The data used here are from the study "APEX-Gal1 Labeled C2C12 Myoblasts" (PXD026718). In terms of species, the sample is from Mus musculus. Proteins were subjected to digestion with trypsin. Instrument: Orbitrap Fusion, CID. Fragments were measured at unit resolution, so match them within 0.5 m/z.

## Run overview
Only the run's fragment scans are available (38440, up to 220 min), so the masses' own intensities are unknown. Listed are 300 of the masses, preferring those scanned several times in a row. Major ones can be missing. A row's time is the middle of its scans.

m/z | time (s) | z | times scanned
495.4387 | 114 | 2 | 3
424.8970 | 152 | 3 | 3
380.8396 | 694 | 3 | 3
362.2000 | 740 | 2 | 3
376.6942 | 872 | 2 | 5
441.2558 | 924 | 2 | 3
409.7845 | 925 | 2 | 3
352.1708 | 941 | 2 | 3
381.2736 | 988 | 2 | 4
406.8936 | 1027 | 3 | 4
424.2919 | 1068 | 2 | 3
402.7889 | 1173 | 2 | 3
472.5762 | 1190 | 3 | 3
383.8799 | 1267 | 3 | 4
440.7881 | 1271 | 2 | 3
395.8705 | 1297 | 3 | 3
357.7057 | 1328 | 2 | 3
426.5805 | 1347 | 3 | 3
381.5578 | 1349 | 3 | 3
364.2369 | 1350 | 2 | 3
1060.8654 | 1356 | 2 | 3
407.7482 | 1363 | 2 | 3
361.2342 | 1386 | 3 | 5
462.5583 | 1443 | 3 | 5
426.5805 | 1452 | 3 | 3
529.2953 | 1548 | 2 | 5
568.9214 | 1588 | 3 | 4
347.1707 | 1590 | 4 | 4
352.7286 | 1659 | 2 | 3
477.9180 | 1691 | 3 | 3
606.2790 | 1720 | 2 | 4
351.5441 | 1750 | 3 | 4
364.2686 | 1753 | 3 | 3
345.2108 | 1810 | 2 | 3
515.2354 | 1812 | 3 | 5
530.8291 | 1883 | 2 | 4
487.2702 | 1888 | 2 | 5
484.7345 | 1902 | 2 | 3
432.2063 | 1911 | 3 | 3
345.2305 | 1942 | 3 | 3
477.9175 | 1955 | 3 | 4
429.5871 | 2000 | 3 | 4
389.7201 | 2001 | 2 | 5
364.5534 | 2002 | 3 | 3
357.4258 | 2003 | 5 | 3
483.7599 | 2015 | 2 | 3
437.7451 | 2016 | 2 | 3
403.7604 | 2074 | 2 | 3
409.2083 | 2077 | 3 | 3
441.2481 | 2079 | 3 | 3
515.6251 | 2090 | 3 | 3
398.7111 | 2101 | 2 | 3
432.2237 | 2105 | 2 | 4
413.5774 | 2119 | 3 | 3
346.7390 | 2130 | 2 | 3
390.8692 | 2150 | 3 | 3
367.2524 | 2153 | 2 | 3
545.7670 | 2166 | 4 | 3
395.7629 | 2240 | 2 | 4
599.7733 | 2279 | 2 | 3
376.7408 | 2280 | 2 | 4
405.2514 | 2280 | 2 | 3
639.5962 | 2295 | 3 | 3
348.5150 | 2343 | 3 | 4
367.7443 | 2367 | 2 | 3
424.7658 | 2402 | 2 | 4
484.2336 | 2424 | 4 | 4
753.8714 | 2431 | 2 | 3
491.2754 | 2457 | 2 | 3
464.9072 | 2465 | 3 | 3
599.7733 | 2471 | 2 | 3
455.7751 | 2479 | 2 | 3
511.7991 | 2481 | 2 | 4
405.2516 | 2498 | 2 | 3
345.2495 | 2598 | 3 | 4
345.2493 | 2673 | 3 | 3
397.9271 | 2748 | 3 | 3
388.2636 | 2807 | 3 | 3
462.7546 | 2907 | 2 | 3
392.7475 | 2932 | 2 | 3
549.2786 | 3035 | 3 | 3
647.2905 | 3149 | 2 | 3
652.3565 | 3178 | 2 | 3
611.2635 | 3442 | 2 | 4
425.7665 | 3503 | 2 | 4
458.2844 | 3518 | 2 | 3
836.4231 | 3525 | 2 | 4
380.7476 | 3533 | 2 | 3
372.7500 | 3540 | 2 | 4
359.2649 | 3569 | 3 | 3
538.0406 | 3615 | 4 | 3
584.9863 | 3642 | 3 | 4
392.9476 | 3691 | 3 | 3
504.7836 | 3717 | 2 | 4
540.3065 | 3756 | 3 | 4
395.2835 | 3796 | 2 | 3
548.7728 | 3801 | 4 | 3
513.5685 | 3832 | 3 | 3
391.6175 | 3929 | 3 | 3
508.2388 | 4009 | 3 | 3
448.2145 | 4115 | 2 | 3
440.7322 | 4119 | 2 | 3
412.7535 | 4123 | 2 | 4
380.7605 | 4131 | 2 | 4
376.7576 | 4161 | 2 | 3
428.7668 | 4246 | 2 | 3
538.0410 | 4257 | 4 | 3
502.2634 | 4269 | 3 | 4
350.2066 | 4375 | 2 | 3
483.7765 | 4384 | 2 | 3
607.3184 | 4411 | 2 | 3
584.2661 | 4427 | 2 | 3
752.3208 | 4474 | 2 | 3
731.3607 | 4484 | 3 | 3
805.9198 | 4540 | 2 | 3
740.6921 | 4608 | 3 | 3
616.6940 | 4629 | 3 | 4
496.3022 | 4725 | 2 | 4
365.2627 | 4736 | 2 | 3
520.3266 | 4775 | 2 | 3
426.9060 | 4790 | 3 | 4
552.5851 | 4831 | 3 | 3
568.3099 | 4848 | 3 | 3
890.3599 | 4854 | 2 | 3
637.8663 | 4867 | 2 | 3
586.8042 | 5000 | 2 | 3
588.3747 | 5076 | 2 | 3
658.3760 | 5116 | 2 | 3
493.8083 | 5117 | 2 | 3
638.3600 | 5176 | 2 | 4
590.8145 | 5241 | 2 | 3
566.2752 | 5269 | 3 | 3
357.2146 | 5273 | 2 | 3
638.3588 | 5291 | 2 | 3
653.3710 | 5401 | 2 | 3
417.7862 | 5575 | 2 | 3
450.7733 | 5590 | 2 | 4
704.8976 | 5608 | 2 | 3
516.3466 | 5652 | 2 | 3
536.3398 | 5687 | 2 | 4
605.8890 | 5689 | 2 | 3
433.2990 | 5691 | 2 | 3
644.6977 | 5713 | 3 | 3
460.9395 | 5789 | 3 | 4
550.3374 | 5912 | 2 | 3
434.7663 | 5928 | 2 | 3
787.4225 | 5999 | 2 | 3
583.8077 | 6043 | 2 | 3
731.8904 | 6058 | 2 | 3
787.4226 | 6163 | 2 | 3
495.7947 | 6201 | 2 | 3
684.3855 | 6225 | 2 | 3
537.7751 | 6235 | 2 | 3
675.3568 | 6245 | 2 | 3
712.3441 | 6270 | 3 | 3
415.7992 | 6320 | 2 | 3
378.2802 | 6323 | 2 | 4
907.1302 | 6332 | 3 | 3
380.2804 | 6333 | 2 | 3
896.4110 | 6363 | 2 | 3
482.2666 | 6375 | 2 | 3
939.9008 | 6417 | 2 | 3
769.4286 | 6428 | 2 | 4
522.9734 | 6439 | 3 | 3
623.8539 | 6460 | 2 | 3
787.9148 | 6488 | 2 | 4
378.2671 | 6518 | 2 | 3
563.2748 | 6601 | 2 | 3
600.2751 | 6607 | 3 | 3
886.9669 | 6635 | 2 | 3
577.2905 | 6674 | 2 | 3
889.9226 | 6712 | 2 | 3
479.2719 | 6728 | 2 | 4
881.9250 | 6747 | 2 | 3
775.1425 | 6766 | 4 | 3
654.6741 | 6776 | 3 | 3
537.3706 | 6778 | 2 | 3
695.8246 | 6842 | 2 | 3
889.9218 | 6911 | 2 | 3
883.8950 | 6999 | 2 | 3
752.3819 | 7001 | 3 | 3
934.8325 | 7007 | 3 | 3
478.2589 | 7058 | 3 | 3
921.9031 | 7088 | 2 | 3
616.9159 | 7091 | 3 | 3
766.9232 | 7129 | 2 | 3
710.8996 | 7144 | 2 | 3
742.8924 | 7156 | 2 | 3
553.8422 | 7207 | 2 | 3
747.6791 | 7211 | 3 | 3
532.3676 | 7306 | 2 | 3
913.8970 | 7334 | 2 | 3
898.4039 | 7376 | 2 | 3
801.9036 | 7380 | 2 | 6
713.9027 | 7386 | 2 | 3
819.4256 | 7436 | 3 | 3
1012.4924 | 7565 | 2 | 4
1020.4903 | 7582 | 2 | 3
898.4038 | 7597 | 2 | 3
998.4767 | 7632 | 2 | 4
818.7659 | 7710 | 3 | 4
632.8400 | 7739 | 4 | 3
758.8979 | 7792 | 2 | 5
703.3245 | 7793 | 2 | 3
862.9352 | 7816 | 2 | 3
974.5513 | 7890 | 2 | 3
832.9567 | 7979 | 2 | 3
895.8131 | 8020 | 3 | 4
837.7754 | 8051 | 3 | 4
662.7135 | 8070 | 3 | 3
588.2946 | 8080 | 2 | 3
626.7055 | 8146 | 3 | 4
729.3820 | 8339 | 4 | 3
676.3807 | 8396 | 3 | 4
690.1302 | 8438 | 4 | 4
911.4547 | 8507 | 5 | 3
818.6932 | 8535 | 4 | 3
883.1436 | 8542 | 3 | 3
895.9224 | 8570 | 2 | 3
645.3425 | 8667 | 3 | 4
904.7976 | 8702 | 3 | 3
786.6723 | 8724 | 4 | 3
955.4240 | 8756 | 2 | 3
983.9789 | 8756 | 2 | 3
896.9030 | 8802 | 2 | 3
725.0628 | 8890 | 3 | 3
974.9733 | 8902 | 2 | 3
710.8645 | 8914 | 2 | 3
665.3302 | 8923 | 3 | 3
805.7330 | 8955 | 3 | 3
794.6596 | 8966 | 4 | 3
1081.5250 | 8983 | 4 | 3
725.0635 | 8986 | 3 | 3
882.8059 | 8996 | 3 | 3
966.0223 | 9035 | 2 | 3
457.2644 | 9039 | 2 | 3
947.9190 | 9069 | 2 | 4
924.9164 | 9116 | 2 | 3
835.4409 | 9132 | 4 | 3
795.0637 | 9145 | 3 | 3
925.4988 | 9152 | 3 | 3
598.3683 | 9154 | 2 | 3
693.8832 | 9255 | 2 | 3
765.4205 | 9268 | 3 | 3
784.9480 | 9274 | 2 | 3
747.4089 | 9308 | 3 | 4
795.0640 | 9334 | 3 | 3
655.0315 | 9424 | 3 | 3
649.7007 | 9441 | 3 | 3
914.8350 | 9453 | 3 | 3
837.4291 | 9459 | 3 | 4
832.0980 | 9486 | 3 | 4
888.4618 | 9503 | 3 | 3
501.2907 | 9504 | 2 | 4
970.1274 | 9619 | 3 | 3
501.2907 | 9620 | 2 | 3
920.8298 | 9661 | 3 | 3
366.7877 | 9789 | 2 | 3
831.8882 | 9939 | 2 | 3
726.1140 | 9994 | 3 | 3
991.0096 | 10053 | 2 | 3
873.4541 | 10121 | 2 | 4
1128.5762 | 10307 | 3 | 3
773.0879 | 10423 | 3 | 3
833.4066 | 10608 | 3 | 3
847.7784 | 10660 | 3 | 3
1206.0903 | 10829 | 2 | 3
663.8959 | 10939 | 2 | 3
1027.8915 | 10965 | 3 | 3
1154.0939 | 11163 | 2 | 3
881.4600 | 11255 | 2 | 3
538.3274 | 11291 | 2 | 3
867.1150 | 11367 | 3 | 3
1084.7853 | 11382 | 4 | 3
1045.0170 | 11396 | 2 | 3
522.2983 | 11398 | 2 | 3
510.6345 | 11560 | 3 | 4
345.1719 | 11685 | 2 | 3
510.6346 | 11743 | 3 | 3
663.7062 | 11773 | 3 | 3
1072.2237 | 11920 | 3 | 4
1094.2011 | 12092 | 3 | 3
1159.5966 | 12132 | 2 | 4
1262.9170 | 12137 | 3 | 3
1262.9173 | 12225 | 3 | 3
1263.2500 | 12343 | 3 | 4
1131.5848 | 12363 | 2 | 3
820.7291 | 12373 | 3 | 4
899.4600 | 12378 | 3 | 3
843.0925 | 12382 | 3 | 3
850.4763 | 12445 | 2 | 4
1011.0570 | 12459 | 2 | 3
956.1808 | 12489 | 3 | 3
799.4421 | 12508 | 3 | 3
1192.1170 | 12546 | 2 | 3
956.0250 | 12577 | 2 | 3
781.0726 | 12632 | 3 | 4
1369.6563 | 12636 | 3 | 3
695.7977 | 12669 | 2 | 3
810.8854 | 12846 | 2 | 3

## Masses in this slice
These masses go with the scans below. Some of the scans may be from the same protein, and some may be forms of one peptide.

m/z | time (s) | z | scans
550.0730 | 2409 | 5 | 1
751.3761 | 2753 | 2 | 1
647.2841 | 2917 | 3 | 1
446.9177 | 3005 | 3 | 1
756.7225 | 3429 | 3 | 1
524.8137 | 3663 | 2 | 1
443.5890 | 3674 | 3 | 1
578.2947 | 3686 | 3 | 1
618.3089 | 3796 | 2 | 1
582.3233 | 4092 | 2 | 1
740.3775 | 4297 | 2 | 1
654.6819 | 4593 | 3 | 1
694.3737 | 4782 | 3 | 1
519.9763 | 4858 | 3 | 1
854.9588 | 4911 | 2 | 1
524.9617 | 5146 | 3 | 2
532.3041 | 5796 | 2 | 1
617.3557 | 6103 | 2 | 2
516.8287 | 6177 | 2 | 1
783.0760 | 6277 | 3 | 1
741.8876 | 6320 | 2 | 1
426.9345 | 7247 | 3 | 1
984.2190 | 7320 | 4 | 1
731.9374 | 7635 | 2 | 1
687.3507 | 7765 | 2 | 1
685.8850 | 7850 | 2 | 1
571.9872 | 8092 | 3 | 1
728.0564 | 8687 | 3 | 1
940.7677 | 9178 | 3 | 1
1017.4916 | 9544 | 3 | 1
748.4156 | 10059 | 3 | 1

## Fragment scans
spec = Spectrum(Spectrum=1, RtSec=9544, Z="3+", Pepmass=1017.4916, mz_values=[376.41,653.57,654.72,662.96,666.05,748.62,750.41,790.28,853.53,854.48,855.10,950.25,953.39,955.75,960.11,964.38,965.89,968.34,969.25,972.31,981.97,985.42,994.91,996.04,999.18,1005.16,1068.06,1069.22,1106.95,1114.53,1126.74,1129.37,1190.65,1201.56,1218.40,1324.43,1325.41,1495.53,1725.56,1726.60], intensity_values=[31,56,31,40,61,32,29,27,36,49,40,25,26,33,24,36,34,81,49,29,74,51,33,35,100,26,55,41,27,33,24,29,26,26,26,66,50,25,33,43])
Interpretation: [TMT6plex]-YETNVDYSFFTEPVSC[Carbamidomethyl]EVYNK[TMT6plex] picked at isotope +1
Estimated confidence: 0.70
Peaks accounted for: 376.41 [y(1) +K[TMT6plex]] | 653.57 [y(3) +YN] | 1324.43 [y(9)] | 662.96 [y(9)^2+] | 968.34 [y(14)^2+] | 1114.53 [b(7)] | 1201.56 [b(8) +S] | 1495.53 [b(10) +FF] | 748.62 [b(10)^2+] | 1725.56 [b(12) +TE] | 1005.16 [b(15)^2+ +PVS] | 854.48 [b(12)-H2O^2+] | 996.04 [b(15)-H2O^2+] | 790.28 [b(11)-H2O^2+ or b(11)-NH3^2+] | 654.72 [y(3) isotope] | 1325.41 [y(9) isotope] | 1726.60 [b(12) isotope]

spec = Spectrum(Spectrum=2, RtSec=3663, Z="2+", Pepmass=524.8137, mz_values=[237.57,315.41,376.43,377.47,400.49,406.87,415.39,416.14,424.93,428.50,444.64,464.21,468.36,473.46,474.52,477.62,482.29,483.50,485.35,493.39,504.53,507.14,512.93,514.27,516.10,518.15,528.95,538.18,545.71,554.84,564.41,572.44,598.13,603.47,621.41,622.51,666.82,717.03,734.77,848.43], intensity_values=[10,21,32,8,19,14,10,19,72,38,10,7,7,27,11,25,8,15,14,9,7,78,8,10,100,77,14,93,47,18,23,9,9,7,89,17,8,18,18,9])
Interpretation: TVNIGSTK[TMT6plex]
Estimated confidence: 0.99
Peaks accounted for: 376.43 [y(1) +K[TMT6plex]] | 477.62 [y(2) +T] | 564.41 [y(3) +S] | 621.41 [y(4) +G] | 734.77 [y(5) +I] | 848.43 [y(6) +N] | 424.93 [y(6)^2+] | 315.41 [b(3) +TVN] | 428.50 [b(4) +I] | 485.35 [b(5) +G] | 572.44 [b(6) +S] | 603.47 [y(4)-H2O] | 468.36 [b(5)-NH3] | 516.10 [p-H2O^2+] | 377.47 [y(1) isotope] | 622.51 [y(4) isotope]

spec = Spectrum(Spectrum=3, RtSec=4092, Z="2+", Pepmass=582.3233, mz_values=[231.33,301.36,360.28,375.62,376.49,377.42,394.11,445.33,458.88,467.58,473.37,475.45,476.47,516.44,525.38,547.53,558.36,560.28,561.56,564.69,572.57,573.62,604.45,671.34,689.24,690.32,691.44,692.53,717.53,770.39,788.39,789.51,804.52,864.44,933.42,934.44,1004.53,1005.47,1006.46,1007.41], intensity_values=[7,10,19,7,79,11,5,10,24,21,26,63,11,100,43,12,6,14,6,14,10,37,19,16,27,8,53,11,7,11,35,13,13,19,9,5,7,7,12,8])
Interpretation: TEEISEVK[TMT6plex]
Estimated confidence: 0.99
Peaks accounted for: 376.49 [y(1) +K[TMT6plex]] | 475.45 [y(2) +V] | 604.45 [y(3) +E] | 691.44 [y(4) +S] | 804.52 [y(5) +I] | 467.58 [y(6)^2+ +E] | 231.33 [b(2) +TE] | 360.28 [b(3) +E] | 473.37 [b(4) +I] | 560.28 [b(5) +S] | 689.24 [b(6) +E] | 788.39 [b(7) +V] | 671.34 [b(6)-H2O] | 770.39 [b(7)-H2O] | 573.62 [p-H2O^2+] | 377.42 [y(1) isotope] | 476.47 [y(2) isotope] | 690.32 [b(6) isotope] | 692.53 [y(4) isotope] | 789.51 [b(7) isotope]

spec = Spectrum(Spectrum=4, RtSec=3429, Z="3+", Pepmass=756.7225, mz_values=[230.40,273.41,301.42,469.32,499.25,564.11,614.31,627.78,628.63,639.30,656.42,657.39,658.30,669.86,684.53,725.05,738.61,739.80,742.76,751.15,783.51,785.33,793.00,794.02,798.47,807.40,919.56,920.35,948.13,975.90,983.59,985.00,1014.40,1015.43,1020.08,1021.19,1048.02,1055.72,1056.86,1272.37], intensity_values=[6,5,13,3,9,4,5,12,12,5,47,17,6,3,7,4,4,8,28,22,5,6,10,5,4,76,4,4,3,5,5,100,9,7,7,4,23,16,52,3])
Interpretation: [TMT6plex]-APASQVGREETQEPQGAQR
Estimated confidence: 0.99
Peaks accounted for: 656.42 [y(6)] | 785.33 [y(7) +E] | 1014.40 [y(9) +TQ] | 793.00 [y(14)^2+] | 301.42 [b(1) +[TMT6plex]-A] | 469.32 [b(3) +PA] | 684.53 [b(5) +SQ] | 783.51 [b(6) +V] | 742.76 [b(12)^2+] | 807.40 [b(13)^2+ +E] | 919.56 [b(15)^2+ +PQ] | 948.13 [b(16)^2+ +G] | 983.59 [b(17)^2+ +A] | 1048.02 [b(18)^2+ +Q] | 639.30 [y(6)-NH3] | 273.41 [a(1)] | 627.78 [b(10)^2+ or y(11)-H2O^2+] | 751.15 [p-H2O^3+] | 657.39 [y(6) isotope] | 1015.43 [y(9) isotope]

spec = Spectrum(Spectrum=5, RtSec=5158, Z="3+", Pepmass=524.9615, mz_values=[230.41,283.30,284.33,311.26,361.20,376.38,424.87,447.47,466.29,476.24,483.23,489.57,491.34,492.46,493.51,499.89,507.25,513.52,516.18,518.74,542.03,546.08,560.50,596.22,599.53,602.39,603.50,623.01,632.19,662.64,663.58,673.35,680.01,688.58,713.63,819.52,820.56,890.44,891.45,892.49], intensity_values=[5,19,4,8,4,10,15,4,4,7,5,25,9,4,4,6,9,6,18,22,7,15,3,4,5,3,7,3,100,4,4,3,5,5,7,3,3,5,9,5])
Interpretation: FYGDLEK[TMT6plex]DK[TMT6plex]
Estimated confidence: 0.99
Peaks accounted for: 376.38 [y(1) +K[TMT6plex]] | 491.34 [y(2) +D] | 424.87 [y(3)^2+ +K[TMT6plex]] | 489.57 [y(4)^2+ +E] | 546.08 [y(5)^2+ +L] | 603.50 [y(6)^2+ +D] | 632.19 [y(7)^2+ +G] | 713.63 [y(8)^2+ +Y] | 311.26 [b(2) +FY] | 483.23 [b(4) +GD] | 596.22 [b(5) +L] | 542.03 [b(7)^2+ +EK[TMT6plex]] | 599.53 [b(8)^2+ +D] | 283.30 [a(2)] | 492.46 [y(2) isotope]

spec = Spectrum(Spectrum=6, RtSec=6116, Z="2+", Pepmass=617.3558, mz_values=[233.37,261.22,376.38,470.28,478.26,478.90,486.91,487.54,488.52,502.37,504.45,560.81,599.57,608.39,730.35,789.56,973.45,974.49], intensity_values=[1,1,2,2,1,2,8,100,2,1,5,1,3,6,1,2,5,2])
Interpretation: LFPSGLDQK[TMT6plex]
Estimated confidence: 0.99
Peaks accounted for: 376.38 [y(1) +K[TMT6plex]] | 504.45 [y(2) +Q] | 487.54 [y(7)^2+] | 261.22 [b(2) +LF] | 502.37 [b(5) +PSG] | 608.39 [p-H2O^2+]

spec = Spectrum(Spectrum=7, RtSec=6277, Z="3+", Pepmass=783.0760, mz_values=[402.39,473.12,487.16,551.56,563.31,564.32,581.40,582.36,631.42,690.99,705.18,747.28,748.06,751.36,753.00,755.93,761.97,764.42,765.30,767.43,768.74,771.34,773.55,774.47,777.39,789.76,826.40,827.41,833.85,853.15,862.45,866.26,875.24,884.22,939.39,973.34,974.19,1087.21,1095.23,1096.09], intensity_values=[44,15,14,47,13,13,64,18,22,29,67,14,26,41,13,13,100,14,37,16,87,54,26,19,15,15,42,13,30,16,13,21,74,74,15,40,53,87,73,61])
Interpretation: [TMT6plex]-GDGGK[TMT6plex]VEC[Carbamidomethyl]FIGSTPPPDR
Estimated confidence: 0.99
Peaks accounted for: 581.40 [y(5)] | 826.40 [y(8) +GST] | 939.39 [y(9) +I] | 973.34 [y(16)^2+] | 402.39 [b(2) +[TMT6plex]-GD] | 487.16 [b(6)^2+] | 551.56 [b(7)^2+ +E] | 631.42 [b(8)^2+ +C[Carbamidomethyl]] | 705.18 [b(9)^2+ +F] | 833.85 [b(12)^2+ +IGS] | 884.22 [b(13)^2+ +T] | 1087.21 [b(17)^2+] | 563.31 [y(5)-H2O] | 875.24 [b(13)-H2O^2+] | 777.39 [p-H2O^3+] | 582.36 [y(5) isotope] | 827.41 [y(8) isotope]

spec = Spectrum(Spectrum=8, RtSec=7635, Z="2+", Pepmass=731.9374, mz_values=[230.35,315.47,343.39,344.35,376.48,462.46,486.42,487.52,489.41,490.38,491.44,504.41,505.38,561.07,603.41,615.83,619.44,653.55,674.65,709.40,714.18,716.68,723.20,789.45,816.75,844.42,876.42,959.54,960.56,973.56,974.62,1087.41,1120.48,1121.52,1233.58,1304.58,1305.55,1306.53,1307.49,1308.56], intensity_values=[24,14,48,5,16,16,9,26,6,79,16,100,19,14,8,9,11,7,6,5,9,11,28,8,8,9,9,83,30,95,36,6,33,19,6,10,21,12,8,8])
Relative to scan 6, the neutral mass is about 229.16 Da heavier. The peaks in common include scan 6's y(1), y(2) and y(7)^2+. Shifted by that mass: that scan's b(2) to 490.38.
Interpretation: [TMT6plex]-LFPSGLDQK[TMT6plex]
Estimated confidence: 0.99
Peaks accounted for: 376.48 [y(1) +K[TMT6plex]] | 504.41 [y(2) +Q] | 619.44 [y(3) +D] | 789.45 [y(5) +GL] | 876.42 [y(6) +S] | 973.56 [y(7) +P] | 487.52 [y(7)^2+] | 1120.48 [y(8) +F] | 561.07 [y(8)^2+] | 343.39 [b(1) +[TMT6plex]-L] | 490.38 [b(2) +F] | 674.65 [b(4) +PS] | 844.42 [b(6) +GL] | 959.54 [b(7) +D] | 1087.41 [b(8) +Q] | 486.42 [y(2)-H2O] | 315.47 [a(1)] | 462.46 [a(2)] | 816.75 [a(6)] | 723.20 [p-H2O^2+] | 491.44 [b(2) isotope] | 505.38 [y(2) isotope] | 960.56 [b(7) isotope] | 974.62 [y(7) isotope] | 1121.52 [y(8) isotope]

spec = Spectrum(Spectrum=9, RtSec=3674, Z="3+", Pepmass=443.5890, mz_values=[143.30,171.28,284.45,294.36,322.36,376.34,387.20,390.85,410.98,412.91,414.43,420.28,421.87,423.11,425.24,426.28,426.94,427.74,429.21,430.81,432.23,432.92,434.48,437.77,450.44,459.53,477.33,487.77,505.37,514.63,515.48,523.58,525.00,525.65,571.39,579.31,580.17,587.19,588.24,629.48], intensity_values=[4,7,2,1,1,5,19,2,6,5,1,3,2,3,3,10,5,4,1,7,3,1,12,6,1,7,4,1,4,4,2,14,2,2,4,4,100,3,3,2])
Interpretation: AVIQHFQEK[TMT6plex]
Estimated confidence: 0.99
Peaks accounted for: 376.34 [y(1) +K[TMT6plex]] | 505.37 [y(2) +E] | 459.53 [y(5)^2+ +HFQ] | 523.58 [y(6)^2+ +Q] | 580.17 [y(7)^2+ +I] | 387.20 [y(7)^3+] | 629.48 [y(8)^2+ +V] | 171.28 [b(2) +AV] | 412.91 [b(7)^2+] | 477.33 [b(8)^2+ +E]

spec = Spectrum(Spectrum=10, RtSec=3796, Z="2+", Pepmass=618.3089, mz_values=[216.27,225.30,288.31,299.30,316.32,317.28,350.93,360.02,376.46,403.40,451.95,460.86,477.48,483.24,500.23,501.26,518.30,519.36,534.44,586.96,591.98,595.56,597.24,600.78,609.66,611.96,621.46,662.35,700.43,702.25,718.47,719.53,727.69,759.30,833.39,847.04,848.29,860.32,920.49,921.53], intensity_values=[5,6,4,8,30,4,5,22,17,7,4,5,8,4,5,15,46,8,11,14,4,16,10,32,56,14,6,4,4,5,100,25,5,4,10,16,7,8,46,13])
Interpretation: WESDPSGTK[TMT6plex]
Estimated confidence: 0.99
Peaks accounted for: 376.46 [y(1) +K[TMT6plex]] | 477.48 [y(2) +T] | 534.44 [y(3) +G] | 621.46 [y(4) +S] | 718.47 [y(5) +P] | 360.02 [y(5)^2+] | 833.39 [y(6) +D] | 920.49 [y(7) +S] | 460.86 [y(7)^2+] | 316.32 [b(2) +WE] | 403.40 [b(3) +S] | 518.30 [b(4) +D] | 702.25 [b(6) +PS] | 759.30 [b(7) +G] | 860.32 [b(8) +T] | 700.43 [y(5)-H2O] | 500.23 [b(4)-H2O] | 597.24 [b(5)-H2O] | 288.31 [a(2)] | 609.66 [p-H2O^2+] | 519.36 [b(4) isotope] | 719.53 [y(5) isotope] | 921.53 [y(7) isotope]

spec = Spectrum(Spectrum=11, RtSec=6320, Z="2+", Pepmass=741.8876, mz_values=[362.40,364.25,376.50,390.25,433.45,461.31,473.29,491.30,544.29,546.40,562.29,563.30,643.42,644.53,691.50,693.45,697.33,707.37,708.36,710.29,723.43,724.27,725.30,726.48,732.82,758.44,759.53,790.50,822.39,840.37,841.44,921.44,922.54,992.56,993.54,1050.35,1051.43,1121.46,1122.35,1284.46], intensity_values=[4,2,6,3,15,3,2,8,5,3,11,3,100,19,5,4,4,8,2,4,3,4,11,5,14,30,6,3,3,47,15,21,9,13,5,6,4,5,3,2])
Interpretation: TPYEAYDPIGK[TMT6plex]
Estimated confidence: 0.99
Peaks accounted for: 376.50 [y(1) +K[TMT6plex]] | 433.45 [y(2) +G] | 546.40 [y(3) +I] | 643.42 [y(4) +P] | 758.44 [y(5) +D] | 921.44 [y(6) +Y] | 461.31 [y(6)^2+] | 992.56 [y(7) +A] | 1121.46 [y(8) +E] | 691.50 [y(10)^2+ +PY] | 362.40 [b(3) +TPY] | 491.30 [b(4) +E] | 562.29 [b(5) +A] | 725.30 [b(6) +Y] | 840.37 [b(7) +D] | 1050.35 [b(9) +PI] | 473.29 [b(4)-H2O] | 544.29 [b(5)-H2O] | 707.37 [b(6)-H2O] | 822.39 [b(7)-H2O] | 697.33 [a(6)] | 732.82 [p-H2O^2+] | 563.30 [b(5) isotope] | 644.53 [y(4) isotope] | 708.36 [b(6)-H2O isotope] | 726.48 [b(6) isotope] | 759.53 [y(5) isotope] | 841.44 [b(7) isotope] | 922.54 [y(6) isotope] | 993.54 [y(7) isotope] | 1051.43 [b(9) isotope] | 1122.35 [y(8) isotope]

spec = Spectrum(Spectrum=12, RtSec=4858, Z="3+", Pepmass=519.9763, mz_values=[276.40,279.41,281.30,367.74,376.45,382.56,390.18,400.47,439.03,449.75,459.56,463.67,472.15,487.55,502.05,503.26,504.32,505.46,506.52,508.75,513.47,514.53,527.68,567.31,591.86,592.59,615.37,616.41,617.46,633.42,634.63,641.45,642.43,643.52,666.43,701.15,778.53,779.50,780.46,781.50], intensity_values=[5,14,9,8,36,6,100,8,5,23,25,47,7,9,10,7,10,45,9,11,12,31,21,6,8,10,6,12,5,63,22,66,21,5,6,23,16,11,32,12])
Relative to scan 9, the neutral mass is about 229.16 Da heavier. Recurring here: that scan's y(1), y(2) and y(5)^2+. Moved by the same mass, divided by the ion's charge: that scan's b(2) to 400.47, b(7)^2+ to 527.68, b(8)^2+ to 591.86.
Interpretation: [TMT6plex]-AVIQHFQEK[TMT6plex]
Estimated confidence: 0.99
Peaks accounted for: 376.45 [y(1) +K[TMT6plex]] | 505.46 [y(2) +E] | 633.42 [y(3) +Q] | 780.46 [y(4) +F] | 459.56 [y(5)^2+ +H] | 400.47 [b(2) +[TMT6plex]-AV] | 513.47 [b(3) +I] | 641.45 [b(4) +Q] | 778.53 [b(5) +H] | 390.18 [b(5)^2+] | 463.67 [b(6)^2+ +F] | 527.68 [b(7)^2+ +Q] | 591.86 [b(8)^2+ +E] | 615.37 [y(3)-H2O] | 616.41 [y(3)-NH3] | 506.52 [y(2) isotope] | 617.46 [y(3)-NH3 isotope] | 642.43 [b(4) isotope] | 781.50 [y(4) isotope]

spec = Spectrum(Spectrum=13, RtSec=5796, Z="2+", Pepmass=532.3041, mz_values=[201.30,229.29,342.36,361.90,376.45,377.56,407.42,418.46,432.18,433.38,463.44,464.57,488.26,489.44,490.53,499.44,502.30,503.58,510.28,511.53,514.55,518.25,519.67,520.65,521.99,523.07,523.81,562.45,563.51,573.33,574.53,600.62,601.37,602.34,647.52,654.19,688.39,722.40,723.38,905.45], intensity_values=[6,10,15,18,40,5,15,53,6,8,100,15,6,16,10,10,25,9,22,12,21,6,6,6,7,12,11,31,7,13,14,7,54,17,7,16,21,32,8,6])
Interpretation: DIIC[Carbamidomethyl]VSK[TMT6plex]
Estimated confidence: 0.98
Peaks accounted for: 376.45 [y(1) +K[TMT6plex]] | 463.44 [y(2) +S] | 562.45 [y(3) +V] | 722.40 [y(4) +C[Carbamidomethyl]] | 361.90 [y(4)^2+] | 418.46 [y(5)^2+ +I] | 229.29 [b(2) +DI] | 342.36 [b(3) +I] | 502.30 [b(4) +C[Carbamidomethyl]] | 601.37 [b(5) +V] | 688.39 [b(6) +S] | 201.30 [a(2)] | 573.33 [a(5)] | 377.56 [y(1) isotope] | 464.57 [y(2) isotope] | 563.51 [y(3) isotope] | 602.34 [b(5) isotope] | 723.38 [y(4) isotope]

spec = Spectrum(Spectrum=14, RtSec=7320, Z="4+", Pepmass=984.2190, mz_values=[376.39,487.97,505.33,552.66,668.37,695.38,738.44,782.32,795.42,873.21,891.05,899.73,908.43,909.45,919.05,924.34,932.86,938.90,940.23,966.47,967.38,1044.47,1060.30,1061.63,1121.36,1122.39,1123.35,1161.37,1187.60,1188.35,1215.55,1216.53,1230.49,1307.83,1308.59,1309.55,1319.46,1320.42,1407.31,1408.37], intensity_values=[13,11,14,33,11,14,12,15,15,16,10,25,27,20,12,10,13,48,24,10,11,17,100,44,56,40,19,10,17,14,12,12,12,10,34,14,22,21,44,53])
Interpretation: [TMT6plex]-APASDYGTEPTPSGPSAPGGTDTTSQLSYENYEK[TMT6plex]
Estimated confidence: 0.90
Peaks accounted for: 376.39 [y(1) +K[TMT6plex]] | 505.33 [y(2) +E] | 668.37 [y(3) +Y] | 782.32 [y(4) +N] | 1161.37 [y(7) +SYE] | 1060.30 [y(17)^2+] | 1187.60 [y(20)^2+ +PSA] | 1216.53 [y(21)^2+ +G] | 1308.59 [y(23)^2+ +PS] | 1407.31 [y(25)^2+ +PT] | 1121.36 [b(9)] | 1319.46 [b(11) +PT] | 908.43 [b(17)^2+] | 873.21 [b(7)-H2O or b(16)^2+] | 1122.39 [b(9) isotope] | 1320.42 [b(11) isotope]

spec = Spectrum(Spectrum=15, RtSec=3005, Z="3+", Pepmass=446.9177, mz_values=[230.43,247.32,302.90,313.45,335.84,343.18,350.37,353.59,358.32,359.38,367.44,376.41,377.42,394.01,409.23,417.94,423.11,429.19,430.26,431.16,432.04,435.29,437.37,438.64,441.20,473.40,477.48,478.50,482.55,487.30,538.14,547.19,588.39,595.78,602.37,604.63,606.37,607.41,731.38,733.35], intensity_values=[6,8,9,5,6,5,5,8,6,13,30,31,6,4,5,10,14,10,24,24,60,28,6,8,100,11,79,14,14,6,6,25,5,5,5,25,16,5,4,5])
Interpretation: [TMT6plex]-EVM[Oxidation]GAETK[TMT6plex]
Estimated confidence: 0.60
Peaks accounted for: 376.41 [y(1) +K[TMT6plex]] | 477.48 [y(2) +T] | 606.37 [y(3) +E] | 733.35 [b(5)] | 367.44 [b(5)^2+] | 432.04 [b(6)^2+ +E] | 423.11 [b(6)-H2O^2+] | 473.40 [b(7)-H2O^2+] | 430.26 [a(2)] | 359.38 [b(1) or y(1)-NH3] | 377.42 [y(1) isotope] | 478.50 [y(2) isotope] | 607.41 [y(3) isotope]

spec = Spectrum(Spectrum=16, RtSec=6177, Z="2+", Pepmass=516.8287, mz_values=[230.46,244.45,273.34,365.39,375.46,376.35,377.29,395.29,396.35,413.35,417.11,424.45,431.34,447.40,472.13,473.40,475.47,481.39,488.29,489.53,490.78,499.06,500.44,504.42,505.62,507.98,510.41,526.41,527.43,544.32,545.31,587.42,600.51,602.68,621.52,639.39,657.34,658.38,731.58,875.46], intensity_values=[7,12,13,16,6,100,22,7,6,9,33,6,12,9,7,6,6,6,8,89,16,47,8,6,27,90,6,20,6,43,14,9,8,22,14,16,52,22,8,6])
Interpretation: SLTEILK[TMT6plex]
Estimated confidence: 0.98
Peaks accounted for: 376.35 [y(1) +K[TMT6plex]] | 489.53 [y(2) +L] | 602.68 [y(3) +I] | 731.58 [y(4) +E] | 417.11 [y(5)^2+ +T] | 473.40 [y(6)^2+ +L] | 431.34 [b(4)] | 544.32 [b(5) +I] | 657.34 [b(6) +L] | 413.35 [b(4)-H2O] | 526.41 [b(5)-H2O] | 639.39 [b(6)-H2O] | 507.98 [p-H2O^2+] | 377.29 [y(1) isotope] | 527.43 [b(5)-H2O isotope] | 545.31 [b(5) isotope] | 658.38 [b(6) isotope]

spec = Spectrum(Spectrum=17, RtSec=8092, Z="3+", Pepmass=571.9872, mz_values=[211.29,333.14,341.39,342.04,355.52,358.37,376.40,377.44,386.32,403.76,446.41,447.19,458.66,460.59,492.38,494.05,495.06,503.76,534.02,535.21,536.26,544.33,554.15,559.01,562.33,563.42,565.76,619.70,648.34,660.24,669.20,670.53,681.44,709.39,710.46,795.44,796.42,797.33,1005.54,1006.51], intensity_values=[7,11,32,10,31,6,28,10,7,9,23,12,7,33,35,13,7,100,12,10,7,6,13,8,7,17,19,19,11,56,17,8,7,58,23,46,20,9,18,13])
Interpretation: [TMT6plex]-GVWHPIFLC[Carbamidomethyl]ISR
Estimated confidence: 0.99
Peaks accounted for: 648.34 [y(5)] | 795.44 [y(6) +F] | 1005.54 [y(8) +PI] | 503.76 [y(8)^2+] | 386.32 [b(2) +[TMT6plex]-GV] | 709.39 [b(4) +WH] | 355.52 [b(4)^2+] | 403.76 [b(5)^2+ +P] | 460.59 [b(6)^2+ +I] | 534.02 [b(7)^2+ +F] | 670.53 [b(9)^2+ +LC[Carbamidomethyl]] | 544.33 [a(3)] | 681.44 [a(4)] | 710.46 [b(4) isotope] | 796.42 [y(6) isotope] | 1006.51 [y(8) isotope]

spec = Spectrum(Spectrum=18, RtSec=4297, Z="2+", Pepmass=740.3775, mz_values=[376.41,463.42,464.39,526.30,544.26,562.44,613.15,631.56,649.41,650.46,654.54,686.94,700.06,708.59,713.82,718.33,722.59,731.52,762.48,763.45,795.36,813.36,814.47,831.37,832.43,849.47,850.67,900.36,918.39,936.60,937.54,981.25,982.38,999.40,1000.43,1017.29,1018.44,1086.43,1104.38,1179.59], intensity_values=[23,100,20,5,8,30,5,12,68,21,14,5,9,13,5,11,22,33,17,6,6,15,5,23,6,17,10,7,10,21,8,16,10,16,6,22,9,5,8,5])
Interpretation: GDQGGESSLSVSK[TMT6plex]
Estimated confidence: 0.99
Peaks accounted for: 376.41 [y(1) +K[TMT6plex]] | 463.42 [y(2) +S] | 562.44 [y(3) +V] | 649.41 [y(4) +S] | 762.48 [y(5) +L] | 849.47 [y(6) +S] | 936.60 [y(7) +S] | 1179.59 [y(10) +GGE] | 654.54 [y(11)^2+ +Q] | 544.26 [b(6)] | 718.33 [b(8) +SS] | 831.37 [b(9) +L] | 918.39 [b(10) +S] | 1104.38 [b(12) +VS] | 526.30 [b(6)-H2O] | 613.15 [b(7)-H2O] | 813.36 [b(9)-H2O] | 900.36 [b(10)-H2O] | 999.40 [b(11)-H2O] | 1086.43 [b(12)-H2O] | 731.52 [p-H2O^2+] | 464.39 [y(2) isotope] | 650.46 [y(4) isotope] | 763.45 [y(5) isotope] | 850.67 [y(6) isotope] | 937.54 [y(7) isotope]

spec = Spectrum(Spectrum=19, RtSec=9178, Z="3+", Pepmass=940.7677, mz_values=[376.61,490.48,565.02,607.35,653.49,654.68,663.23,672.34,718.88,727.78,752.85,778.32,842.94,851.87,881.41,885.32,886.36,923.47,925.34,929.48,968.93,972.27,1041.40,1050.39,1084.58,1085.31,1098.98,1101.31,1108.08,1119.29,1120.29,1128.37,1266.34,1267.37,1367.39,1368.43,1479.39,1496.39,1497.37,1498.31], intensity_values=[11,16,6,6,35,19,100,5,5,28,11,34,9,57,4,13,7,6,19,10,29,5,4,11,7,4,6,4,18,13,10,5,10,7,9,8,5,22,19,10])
Interpretation: YETNVDYSFFTEPVSC[Carbamidomethyl]EVYNK[TMT6plex]
Estimated confidence: 0.99
Peaks accounted for: 490.48 [y(2) +NK[TMT6plex]] | 653.49 [y(3) +Y] | 376.61 [y(4)^2+ +V] | 881.41 [y(5) +E] | 1041.40 [y(6) +C[Carbamidomethyl]] | 1128.37 [y(7) +S] | 565.02 [y(7)^2+] | 663.23 [y(9)^2+ +PV] | 727.78 [y(10)^2+ +E] | 778.32 [y(11)^2+ +T] | 851.87 [y(12)^2+ +F] | 925.34 [y(13)^2+ +F] | 968.93 [y(14)^2+ +S] | 1050.39 [y(15)^2+ +Y] | 607.35 [b(5)] | 885.32 [b(7) +DY] | 972.27 [b(8) +S] | 1119.29 [b(9) +F] | 1266.34 [b(10) +F] | 1367.39 [b(11) +T] | 1496.39 [b(12) +E] | 1084.58 [b(18)^2+] | 1101.31 [b(9)-H2O] | 654.68 [y(3) isotope] | 886.36 [b(7) isotope] | 1120.29 [b(9) isotope] | 1267.37 [b(10) isotope] | 1368.43 [b(11) isotope] | 1497.37 [b(12) isotope]

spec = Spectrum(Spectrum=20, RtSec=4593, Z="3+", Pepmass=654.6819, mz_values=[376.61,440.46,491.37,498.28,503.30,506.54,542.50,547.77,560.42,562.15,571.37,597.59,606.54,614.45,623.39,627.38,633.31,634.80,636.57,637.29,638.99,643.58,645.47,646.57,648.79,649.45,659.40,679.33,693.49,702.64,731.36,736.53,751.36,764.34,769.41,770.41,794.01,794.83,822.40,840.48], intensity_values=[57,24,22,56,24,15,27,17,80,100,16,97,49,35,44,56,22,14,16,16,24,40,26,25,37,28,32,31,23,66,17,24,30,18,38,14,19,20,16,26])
Interpretation: [TMT6plex]-ATIVHQDQAYDDK[TMT6plex]
Estimated confidence: 0.99
Peaks accounted for: 491.37 [y(2) +DK[TMT6plex]] | 769.41 [y(4) +YD] | 840.48 [y(5) +A] | 542.50 [y(7)^2+ +DQ] | 614.45 [b(4)] | 440.46 [b(6)^2+ +HQ] | 562.15 [b(8)^2+ +DQ] | 597.59 [b(9)^2+ +A] | 679.33 [b(10)^2+ +Y] | 736.53 [b(11)^2+ +D] | 794.01 [b(12)^2+ +D] | 376.61 [b(5)^2+ or y(1)] | 606.54 [y(8)^2+ or y(3)] | 751.36 [b(5) or y(4)-H2O] | 822.40 [y(5)-H2O or y(12)-H2O^2+] | 648.79 [p-H2O^3+] | 770.41 [y(4) isotope]

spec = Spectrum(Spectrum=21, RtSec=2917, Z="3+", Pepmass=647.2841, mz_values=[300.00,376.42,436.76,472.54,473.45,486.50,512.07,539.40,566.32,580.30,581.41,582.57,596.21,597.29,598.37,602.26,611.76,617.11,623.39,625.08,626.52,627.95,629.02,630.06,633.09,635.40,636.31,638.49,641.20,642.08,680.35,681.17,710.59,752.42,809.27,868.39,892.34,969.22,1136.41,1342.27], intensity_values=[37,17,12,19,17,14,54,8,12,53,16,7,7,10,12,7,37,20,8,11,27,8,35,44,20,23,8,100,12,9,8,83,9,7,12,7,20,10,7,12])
Interpretation: [TMT6plex]-RPDGC[Carbamidomethyl]GVC[Carbamidomethyl]GGDGSTC[Carbamidomethyl]R
Estimated confidence: 0.90
Peaks accounted for: 580.30 [y(5)] | 752.42 [y(7) +GD] | 809.27 [y(8) +G] | 969.22 [y(9) +C[Carbamidomethyl]] | 1342.27 [y(13)] | 598.37 [b(3) +[TMT6plex]-RPD] | 300.00 [b(3)^2+] | 436.76 [b(6)^2+ +GC[Carbamidomethyl]G] | 486.50 [b(7)^2+ +V] | 566.32 [b(8)^2+ +C[Carbamidomethyl]] | 623.39 [b(10)^2+ +GG] | 681.17 [b(11)^2+ +D] | 581.41 [y(5) isotope]

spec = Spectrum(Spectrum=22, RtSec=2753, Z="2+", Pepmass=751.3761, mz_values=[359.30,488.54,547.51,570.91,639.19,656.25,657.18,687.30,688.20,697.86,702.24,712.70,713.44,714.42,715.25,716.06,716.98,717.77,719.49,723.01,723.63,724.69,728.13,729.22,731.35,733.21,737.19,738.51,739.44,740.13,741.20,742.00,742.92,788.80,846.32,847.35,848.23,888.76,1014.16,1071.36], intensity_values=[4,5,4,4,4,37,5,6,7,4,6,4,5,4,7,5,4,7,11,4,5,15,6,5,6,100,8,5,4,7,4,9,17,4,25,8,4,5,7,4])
Interpretation: [TMT6plex]-EETQEPQGAQR
Estimated confidence: 0.95
Peaks accounted for: 656.25 [y(6)] | 359.30 [b(1) +[TMT6plex]-E] | 846.32 [b(5)] | 1071.36 [b(7) +PQ] | 639.19 [y(6)-NH3] | 657.18 [y(6) isotope] | 847.35 [b(5) isotope]

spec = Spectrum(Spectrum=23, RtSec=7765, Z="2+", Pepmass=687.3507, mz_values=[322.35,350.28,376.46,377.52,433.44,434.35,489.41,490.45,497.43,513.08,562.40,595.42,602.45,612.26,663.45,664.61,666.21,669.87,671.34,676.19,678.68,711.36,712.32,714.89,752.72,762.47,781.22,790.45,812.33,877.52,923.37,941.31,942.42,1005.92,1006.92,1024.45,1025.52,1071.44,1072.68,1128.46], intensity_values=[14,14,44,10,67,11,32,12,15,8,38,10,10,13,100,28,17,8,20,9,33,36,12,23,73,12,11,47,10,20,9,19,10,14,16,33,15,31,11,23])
Interpretation: WYFDVTEGK[TMT6plex]
Estimated confidence: 0.99
Peaks accounted for: 376.46 [y(1) +K[TMT6plex]] | 433.44 [y(2) +G] | 562.40 [y(3) +E] | 663.45 [y(4) +T] | 762.47 [y(5) +V] | 877.52 [y(6) +D] | 1024.45 [y(7) +F] | 513.08 [y(7)^2+] | 350.28 [b(2) +WY] | 497.43 [b(3) +F] | 612.26 [b(4) +D] | 711.36 [b(5) +V] | 812.33 [b(6) +T] | 941.31 [b(7) +E] | 923.37 [b(7)-H2O] | 322.35 [a(2)] | 678.68 [p-H2O^2+] | 377.52 [y(1) isotope] | 434.35 [y(2) isotope] | 664.61 [y(4) isotope] | 712.32 [b(5) isotope] | 942.42 [b(7) isotope] | 1025.52 [y(7) isotope]

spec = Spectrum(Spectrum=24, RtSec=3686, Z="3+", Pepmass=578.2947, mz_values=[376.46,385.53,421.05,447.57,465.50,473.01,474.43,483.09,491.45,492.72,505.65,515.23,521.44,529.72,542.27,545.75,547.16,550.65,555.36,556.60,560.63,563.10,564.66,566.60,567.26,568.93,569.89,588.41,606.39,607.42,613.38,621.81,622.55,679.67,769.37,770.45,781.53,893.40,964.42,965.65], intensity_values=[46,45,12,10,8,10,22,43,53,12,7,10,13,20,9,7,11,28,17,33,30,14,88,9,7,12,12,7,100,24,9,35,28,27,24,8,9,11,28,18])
Against scan 20, the neutral mass is about 229.16 Da lighter. Shared peaks include that scan's y(2), y(4) and y(7)^2+. Moved by the same mass, divided by the ion's charge: that scan's b(8)^2+ to 447.57, b(9)^2+ to 483.09, b(10)^2+ to 564.66, b(11)^2+ to 621.81, b(12)^2+ to 679.67.
Interpretation: ATIVHQDQAYDDK[TMT6plex]
Estimated confidence: 0.99
Peaks accounted for: 376.46 [y(1) +K[TMT6plex]] | 491.45 [y(2) +D] | 606.39 [y(3) +D] | 769.37 [y(4) +Y] | 421.05 [y(5)^2+ +A] | 542.27 [y(7)^2+ +DQ] | 893.40 [b(8)] | 447.57 [b(8)^2+] | 964.42 [b(9) +A] | 483.09 [b(9)^2+] | 564.66 [b(10)^2+ +Y] | 621.81 [b(11)^2+ +D] | 679.67 [b(12)^2+ +D] | 588.41 [y(3)-H2O] | 385.53 [y(4)^2+ or b(4)] | 607.42 [y(3) isotope] | 770.45 [y(4) isotope]

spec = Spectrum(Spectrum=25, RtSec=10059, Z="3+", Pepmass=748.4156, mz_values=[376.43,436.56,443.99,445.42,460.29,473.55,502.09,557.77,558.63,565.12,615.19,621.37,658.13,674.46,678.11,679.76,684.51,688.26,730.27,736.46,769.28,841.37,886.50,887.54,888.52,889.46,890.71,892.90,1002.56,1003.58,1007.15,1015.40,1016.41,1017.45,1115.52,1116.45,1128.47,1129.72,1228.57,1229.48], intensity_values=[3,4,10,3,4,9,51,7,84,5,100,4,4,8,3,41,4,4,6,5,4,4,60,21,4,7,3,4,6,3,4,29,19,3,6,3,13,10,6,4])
Interpretation: [TMT6plex]-ETTISQLLIEPTDLDIGR
Estimated confidence: 0.90
Peaks accounted for: 688.26 [y(6)] | 886.50 [y(8) +PT] | 443.99 [y(8)^2+] | 1015.40 [y(9) +E] | 1128.47 [y(10) +I] | 565.12 [y(10)^2+] | 621.37 [y(11)^2+ +L] | 678.11 [y(12)^2+ +L] | 674.46 [b(4)] | 889.46 [b(6) +SQ] | 1002.56 [b(7) +L] | 502.09 [b(7)^2+] | 1115.52 [b(8) +L] | 558.63 [b(8)^2+] | 1228.57 [b(9) +I] | 615.19 [b(9)^2+] | 679.76 [b(10)^2+ +E] | 887.54 [y(8) isotope] | 1003.58 [b(7) isotope] | 1016.41 [y(9) isotope] | 1116.45 [b(8) isotope] | 1229.48 [b(9) isotope]

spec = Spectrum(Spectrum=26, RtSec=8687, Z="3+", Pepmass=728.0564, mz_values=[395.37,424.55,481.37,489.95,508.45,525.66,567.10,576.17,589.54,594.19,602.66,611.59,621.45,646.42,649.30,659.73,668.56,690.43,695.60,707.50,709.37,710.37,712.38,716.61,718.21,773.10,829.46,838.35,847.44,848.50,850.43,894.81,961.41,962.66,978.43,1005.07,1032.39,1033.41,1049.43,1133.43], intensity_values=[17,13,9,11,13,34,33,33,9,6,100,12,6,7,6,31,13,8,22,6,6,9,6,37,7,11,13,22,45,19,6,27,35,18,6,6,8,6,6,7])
Interpretation: [TMT6plex]-VIFTC[Carbamidomethyl]QATANPEILGYR
Estimated confidence: 0.99
Peaks accounted for: 395.37 [y(3) +GYR] | 508.45 [y(4) +L] | 621.45 [y(5) +I] | 847.44 [y(7) +PE] | 961.41 [y(8) +N] | 481.37 [y(8)^2+] | 589.54 [b(3) +[TMT6plex]-VIF] | 690.43 [b(4) +T] | 850.43 [b(5) +C[Carbamidomethyl]] | 978.43 [b(6) +Q] | 489.95 [b(6)^2+] | 1049.43 [b(7) +A] | 576.17 [b(8)^2+ +T] | 611.59 [b(9)^2+ +A] | 668.56 [b(10)^2+ +N] | 716.61 [b(11)^2+ +P] | 838.35 [b(13)^2+ +EI] | 894.81 [b(14)^2+ +L] | 659.73 [b(10)-H2O^2+] | 424.55 [y(7)^2+ or b(2)-H2O] | 567.10 [b(8)-H2O^2+ or y(10)^2+] | 602.66 [b(9)-H2O^2+ or y(11)^2+] | 1032.39 [y(9) or b(7)-NH3] | 848.50 [y(7) isotope]

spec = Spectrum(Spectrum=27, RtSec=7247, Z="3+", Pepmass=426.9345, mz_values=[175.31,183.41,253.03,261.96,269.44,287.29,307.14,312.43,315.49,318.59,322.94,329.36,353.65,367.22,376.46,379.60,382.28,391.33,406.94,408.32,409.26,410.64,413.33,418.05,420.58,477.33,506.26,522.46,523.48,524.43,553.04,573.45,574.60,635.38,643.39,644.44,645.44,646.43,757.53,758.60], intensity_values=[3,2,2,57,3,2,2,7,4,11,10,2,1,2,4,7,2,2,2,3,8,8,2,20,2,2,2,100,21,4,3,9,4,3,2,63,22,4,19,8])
Interpretation: [TMT6plex]-VPFALPLHR
Estimated confidence: 0.99
Peaks accounted for: 175.31 [y(1) +R] | 312.43 [y(2) +H] | 522.46 [y(4) +PL] | 261.96 [y(4)^2+] | 635.38 [y(5) +L] | 318.59 [y(5)^2+] | 329.36 [b(1) +[TMT6plex]-V] | 573.45 [b(3) +PF] | 644.44 [b(4) +A] | 322.94 [b(4)^2+] | 757.53 [b(5) +L] | 379.60 [b(5)^2+] | 553.04 [b(8)^2+ +PLH] | 523.48 [y(4) isotope] | 574.60 [b(3) isotope] | 645.44 [b(4) isotope] | 758.60 [b(5) isotope]

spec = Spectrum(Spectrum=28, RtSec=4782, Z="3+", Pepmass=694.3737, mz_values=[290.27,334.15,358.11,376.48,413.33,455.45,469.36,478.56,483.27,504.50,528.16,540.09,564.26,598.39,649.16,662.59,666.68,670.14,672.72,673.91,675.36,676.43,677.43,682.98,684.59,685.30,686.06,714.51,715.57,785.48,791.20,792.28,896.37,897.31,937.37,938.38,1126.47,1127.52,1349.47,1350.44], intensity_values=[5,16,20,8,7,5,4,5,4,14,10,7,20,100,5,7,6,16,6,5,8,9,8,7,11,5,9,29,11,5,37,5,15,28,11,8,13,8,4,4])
Interpretation: EC[Carbamidomethyl]PNPK[TMT6plex]PDEAPLQK[TMT6plex]
Estimated confidence: 0.99
Peaks accounted for: 376.48 [y(1) +K[TMT6plex]] | 504.50 [y(2) +Q] | 714.51 [y(4) +PL] | 358.11 [y(4)^2+] | 785.48 [y(5) +A] | 564.26 [y(8)^2+ +PDE] | 791.20 [y(10)^2+ +PK[TMT6plex]] | 290.27 [b(2) +EC[Carbamidomethyl]] | 598.39 [b(5) +PNP] | 478.56 [b(6)^2+ +K[TMT6plex]] | 649.16 [b(9)^2+ +PDE] | 684.59 [b(10)^2+ +A] | 483.27 [b(4)-H2O] | 675.36 [b(10)-H2O^2+] | 715.57 [y(4) isotope]

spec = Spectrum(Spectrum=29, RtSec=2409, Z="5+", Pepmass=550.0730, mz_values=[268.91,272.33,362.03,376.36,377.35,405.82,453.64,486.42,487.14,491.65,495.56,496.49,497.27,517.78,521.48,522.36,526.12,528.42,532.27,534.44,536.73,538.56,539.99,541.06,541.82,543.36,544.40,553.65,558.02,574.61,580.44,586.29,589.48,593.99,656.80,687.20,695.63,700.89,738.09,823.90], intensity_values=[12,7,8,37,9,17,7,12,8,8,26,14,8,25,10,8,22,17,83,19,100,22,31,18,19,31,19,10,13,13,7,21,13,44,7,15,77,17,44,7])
Interpretation: K[TMT6plex]RPC[Carbamidomethyl]NSQPC[Carbamidomethyl]NQRPDDQC[Carbamidomethyl]K[TMT6plex]
Estimated confidence: 0.25
Could also be: [TMT6plex]-KRPC[Carbamidomethyl]NSQPC[Carbamidomethyl]NQRPDDQC[Carbamidomethyl]K[TMT6plex] (0.10)
Peaks accounted for (top candidate): 376.36 [y(1) +K[TMT6plex]] | 268.91 [y(2)^2+ +C[Carbamidomethyl]] | 695.63 [y(9)^2+] | 823.90 [y(11)^2+ +PC[Carbamidomethyl]] | 656.80 [b(14)^3+] | 738.09 [b(16)^3+ +DQ] | 486.42 [a(2)] | 377.35 [y(1) isotope]

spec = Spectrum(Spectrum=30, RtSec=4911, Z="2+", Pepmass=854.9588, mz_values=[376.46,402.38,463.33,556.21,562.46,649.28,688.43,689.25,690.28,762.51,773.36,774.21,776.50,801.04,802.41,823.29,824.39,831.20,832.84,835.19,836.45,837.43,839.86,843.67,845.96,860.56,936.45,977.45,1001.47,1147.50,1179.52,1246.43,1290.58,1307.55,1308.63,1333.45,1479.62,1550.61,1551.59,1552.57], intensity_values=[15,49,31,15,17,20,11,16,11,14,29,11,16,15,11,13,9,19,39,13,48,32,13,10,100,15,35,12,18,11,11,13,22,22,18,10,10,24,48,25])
Relative to scan 18, the neutral mass is about 229.16 Da heavier. Shared peaks include scan 18's y(1), y(2), y(3), y(4), y(5), y(7) and y(10). Shifted by that mass: scan 18's b(6) to 773.36, b(10) to 1147.50, b(12) to 1333.45.
Interpretation: [TMT6plex]-GDQGGESSLSVSK[TMT6plex]
Estimated confidence: 0.99
Peaks accounted for: 376.46 [y(1) +K[TMT6plex]] | 463.33 [y(2) +S] | 562.46 [y(3) +V] | 649.28 [y(4) +S] | 762.51 [y(5) +L] | 936.45 [y(7) +SS] | 1179.52 [y(10) +GGE] | 1307.55 [y(11) +Q] | 402.38 [b(2) +[TMT6plex]-GD] | 773.36 [b(6)] | 860.56 [b(7) +S] | 1147.50 [b(10) +SLS] | 1246.43 [b(11) +V] | 1333.45 [b(12) +S] | 845.96 [p-H2O^2+] | 774.21 [b(6) isotope] | 1308.63 [y(11) isotope]

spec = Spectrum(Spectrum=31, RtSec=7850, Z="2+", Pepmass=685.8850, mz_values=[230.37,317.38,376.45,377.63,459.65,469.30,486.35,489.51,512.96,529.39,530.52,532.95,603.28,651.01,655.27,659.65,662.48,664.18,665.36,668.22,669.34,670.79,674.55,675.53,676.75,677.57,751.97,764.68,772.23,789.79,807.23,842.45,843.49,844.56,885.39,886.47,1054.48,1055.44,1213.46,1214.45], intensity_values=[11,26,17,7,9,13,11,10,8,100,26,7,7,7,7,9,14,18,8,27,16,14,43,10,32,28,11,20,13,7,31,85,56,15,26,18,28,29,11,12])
Interpretation: [TMT6plex]-SPDGWLPLTR
Estimated confidence: 0.90
Peaks accounted for: 486.35 [y(4)] | 842.45 [y(7) +GWL] | 1054.48 [y(9) +PD] | 317.38 [b(1) +[TMT6plex]-S] | 529.39 [b(3) +PD] | 772.23 [b(5) +GW] | 885.39 [b(6) +L] | 469.30 [y(4)-NH3] | 676.75 [p-H2O^2+] | 530.52 [b(3) isotope] | 843.49 [y(7) isotope] | 886.47 [b(6) isotope]

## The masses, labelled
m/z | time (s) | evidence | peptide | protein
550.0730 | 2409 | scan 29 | K[TMT6plex]RPC[Carbamidomethyl]NSQPC[Carbamidomethyl]NQRPDDQC[Carbamidomethyl]K[TMT6plex] (only a guess) | Adamtsl4, if the peptide is right
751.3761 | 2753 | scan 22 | [TMT6plex]-EETQEPQGAQR | Adamtsl4
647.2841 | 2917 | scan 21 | [TMT6plex]-RPDGC[Carbamidomethyl]GVC[Carbamidomethyl]GGDGSTC[Carbamidomethyl]R | Adamtsl4
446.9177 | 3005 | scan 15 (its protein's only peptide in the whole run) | [TMT6plex]-EVM[Oxidation]GAETK[TMT6plex] (uncertain) | Lrrfip1, if the peptide is right (rests on one peptide)
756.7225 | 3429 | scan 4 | [TMT6plex]-APASQVGREETQEPQGAQR | Adamtsl4
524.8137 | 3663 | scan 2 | TVNIGSTK[TMT6plex] | Sema7a
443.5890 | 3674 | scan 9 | AVIQHFQEK[TMT6plex] | App
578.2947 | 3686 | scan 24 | ATIVHQDQAYDDK[TMT6plex] | Sema7a
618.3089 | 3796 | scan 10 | WESDPSGTK[TMT6plex] | App
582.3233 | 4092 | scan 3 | TEEISEVK[TMT6plex] | App
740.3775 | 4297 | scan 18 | GDQGGESSLSVSK[TMT6plex] | Sema7a
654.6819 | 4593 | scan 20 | [TMT6plex]-ATIVHQDQAYDDK[TMT6plex] | Sema7a
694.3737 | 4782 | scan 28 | EC[Carbamidomethyl]PNPK[TMT6plex]PDEAPLQK[TMT6plex] | Sema7a
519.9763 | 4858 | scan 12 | [TMT6plex]-AVIQHFQEK[TMT6plex] | App
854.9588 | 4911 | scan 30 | [TMT6plex]-GDQGGESSLSVSK[TMT6plex] | Sema7a
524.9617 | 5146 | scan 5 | FYGDLEK[TMT6plex]DK[TMT6plex] | Calr
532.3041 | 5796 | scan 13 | DIIC[Carbamidomethyl]VSK[TMT6plex] | Adamtsl4
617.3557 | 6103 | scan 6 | LFPSGLDQK[TMT6plex] | Calr
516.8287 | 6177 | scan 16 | SLTEILK[TMT6plex] | Erbb2 (or a close relative)
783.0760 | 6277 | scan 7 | [TMT6plex]-GDGGK[TMT6plex]VEC[Carbamidomethyl]FIGSTPPPDR | Kirrel1
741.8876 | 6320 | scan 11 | TPYEAYDPIGK[TMT6plex] | Kirrel1
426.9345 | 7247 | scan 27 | [TMT6plex]-VPFALPLHR | Adamtsl4
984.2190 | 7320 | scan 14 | [TMT6plex]-APASDYGTEPTPSGPSAPGGTDTTSQLSYENYEK[TMT6plex] | Kirrel1
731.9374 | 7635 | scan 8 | [TMT6plex]-LFPSGLDQK[TMT6plex] | Calr
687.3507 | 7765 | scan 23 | WYFDVTEGK[TMT6plex] | App
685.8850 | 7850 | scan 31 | [TMT6plex]-SPDGWLPLTR | Adamtsl4
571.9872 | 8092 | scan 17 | [TMT6plex]-GVWHPIFLC[Carbamidomethyl]ISR | Adamtsl4
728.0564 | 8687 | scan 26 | [TMT6plex]-VIFTC[Carbamidomethyl]QATANPEILGYR | Kirrel1
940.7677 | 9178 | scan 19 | YETNVDYSFFTEPVSC[Carbamidomethyl]EVYNK[TMT6plex] | Kirrel1
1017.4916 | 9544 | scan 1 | [TMT6plex]-YETNVDYSFFTEPVSC[Carbamidomethyl]EVYNK[TMT6plex] picked at isotope +1 (uncertain) | Kirrel1, if the peptide is right
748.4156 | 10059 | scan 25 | [TMT6plex]-ETTISQLLIEPTDLDIGR | Kirrel1

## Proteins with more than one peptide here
- Scans 2, 18, 20, 24, 28 and 30: 4 peptides of Semaphorin-7A (Sema7a, Q9QUR8). These scans cover residues 107-114, 225-237, 266-278 and 538-551 of its 664 residues.
- Scans 3, 9, 10, 12 and 23: 4 peptides of Amyloid-beta precursor protein (App, P12023). These scans cover residues 52-60, 307-315, 430-438 and 663-670 of its 770 residues.
- Scans 4, 13, 17, 21, 22, 27 and 31: 7 peptides of ADAMTS-like protein 4 (Adamtsl4, Q80T21). These scans cover residues 121-139, 156-164, 301-310, 434-449, 647-658 and 896-902 of its 1036 residues. Scan 29 may belong here too.
- Scans 5, 6 and 8: 2 peptides of Calreticulin (Calr, P14211). These scans cover residues 56-64 and 112-120 of its 416 residues.
- Scans 7, 11, 14, 19, 25 and 26: 6 peptides of Kin of IRRE-like protein 1 (Kirrel1, Q80W68). These scans cover residues 211-228, 272-288, 304-324, 438-455, 688-721 and 751-761 of its 789 residues. Scan 1 may belong here too.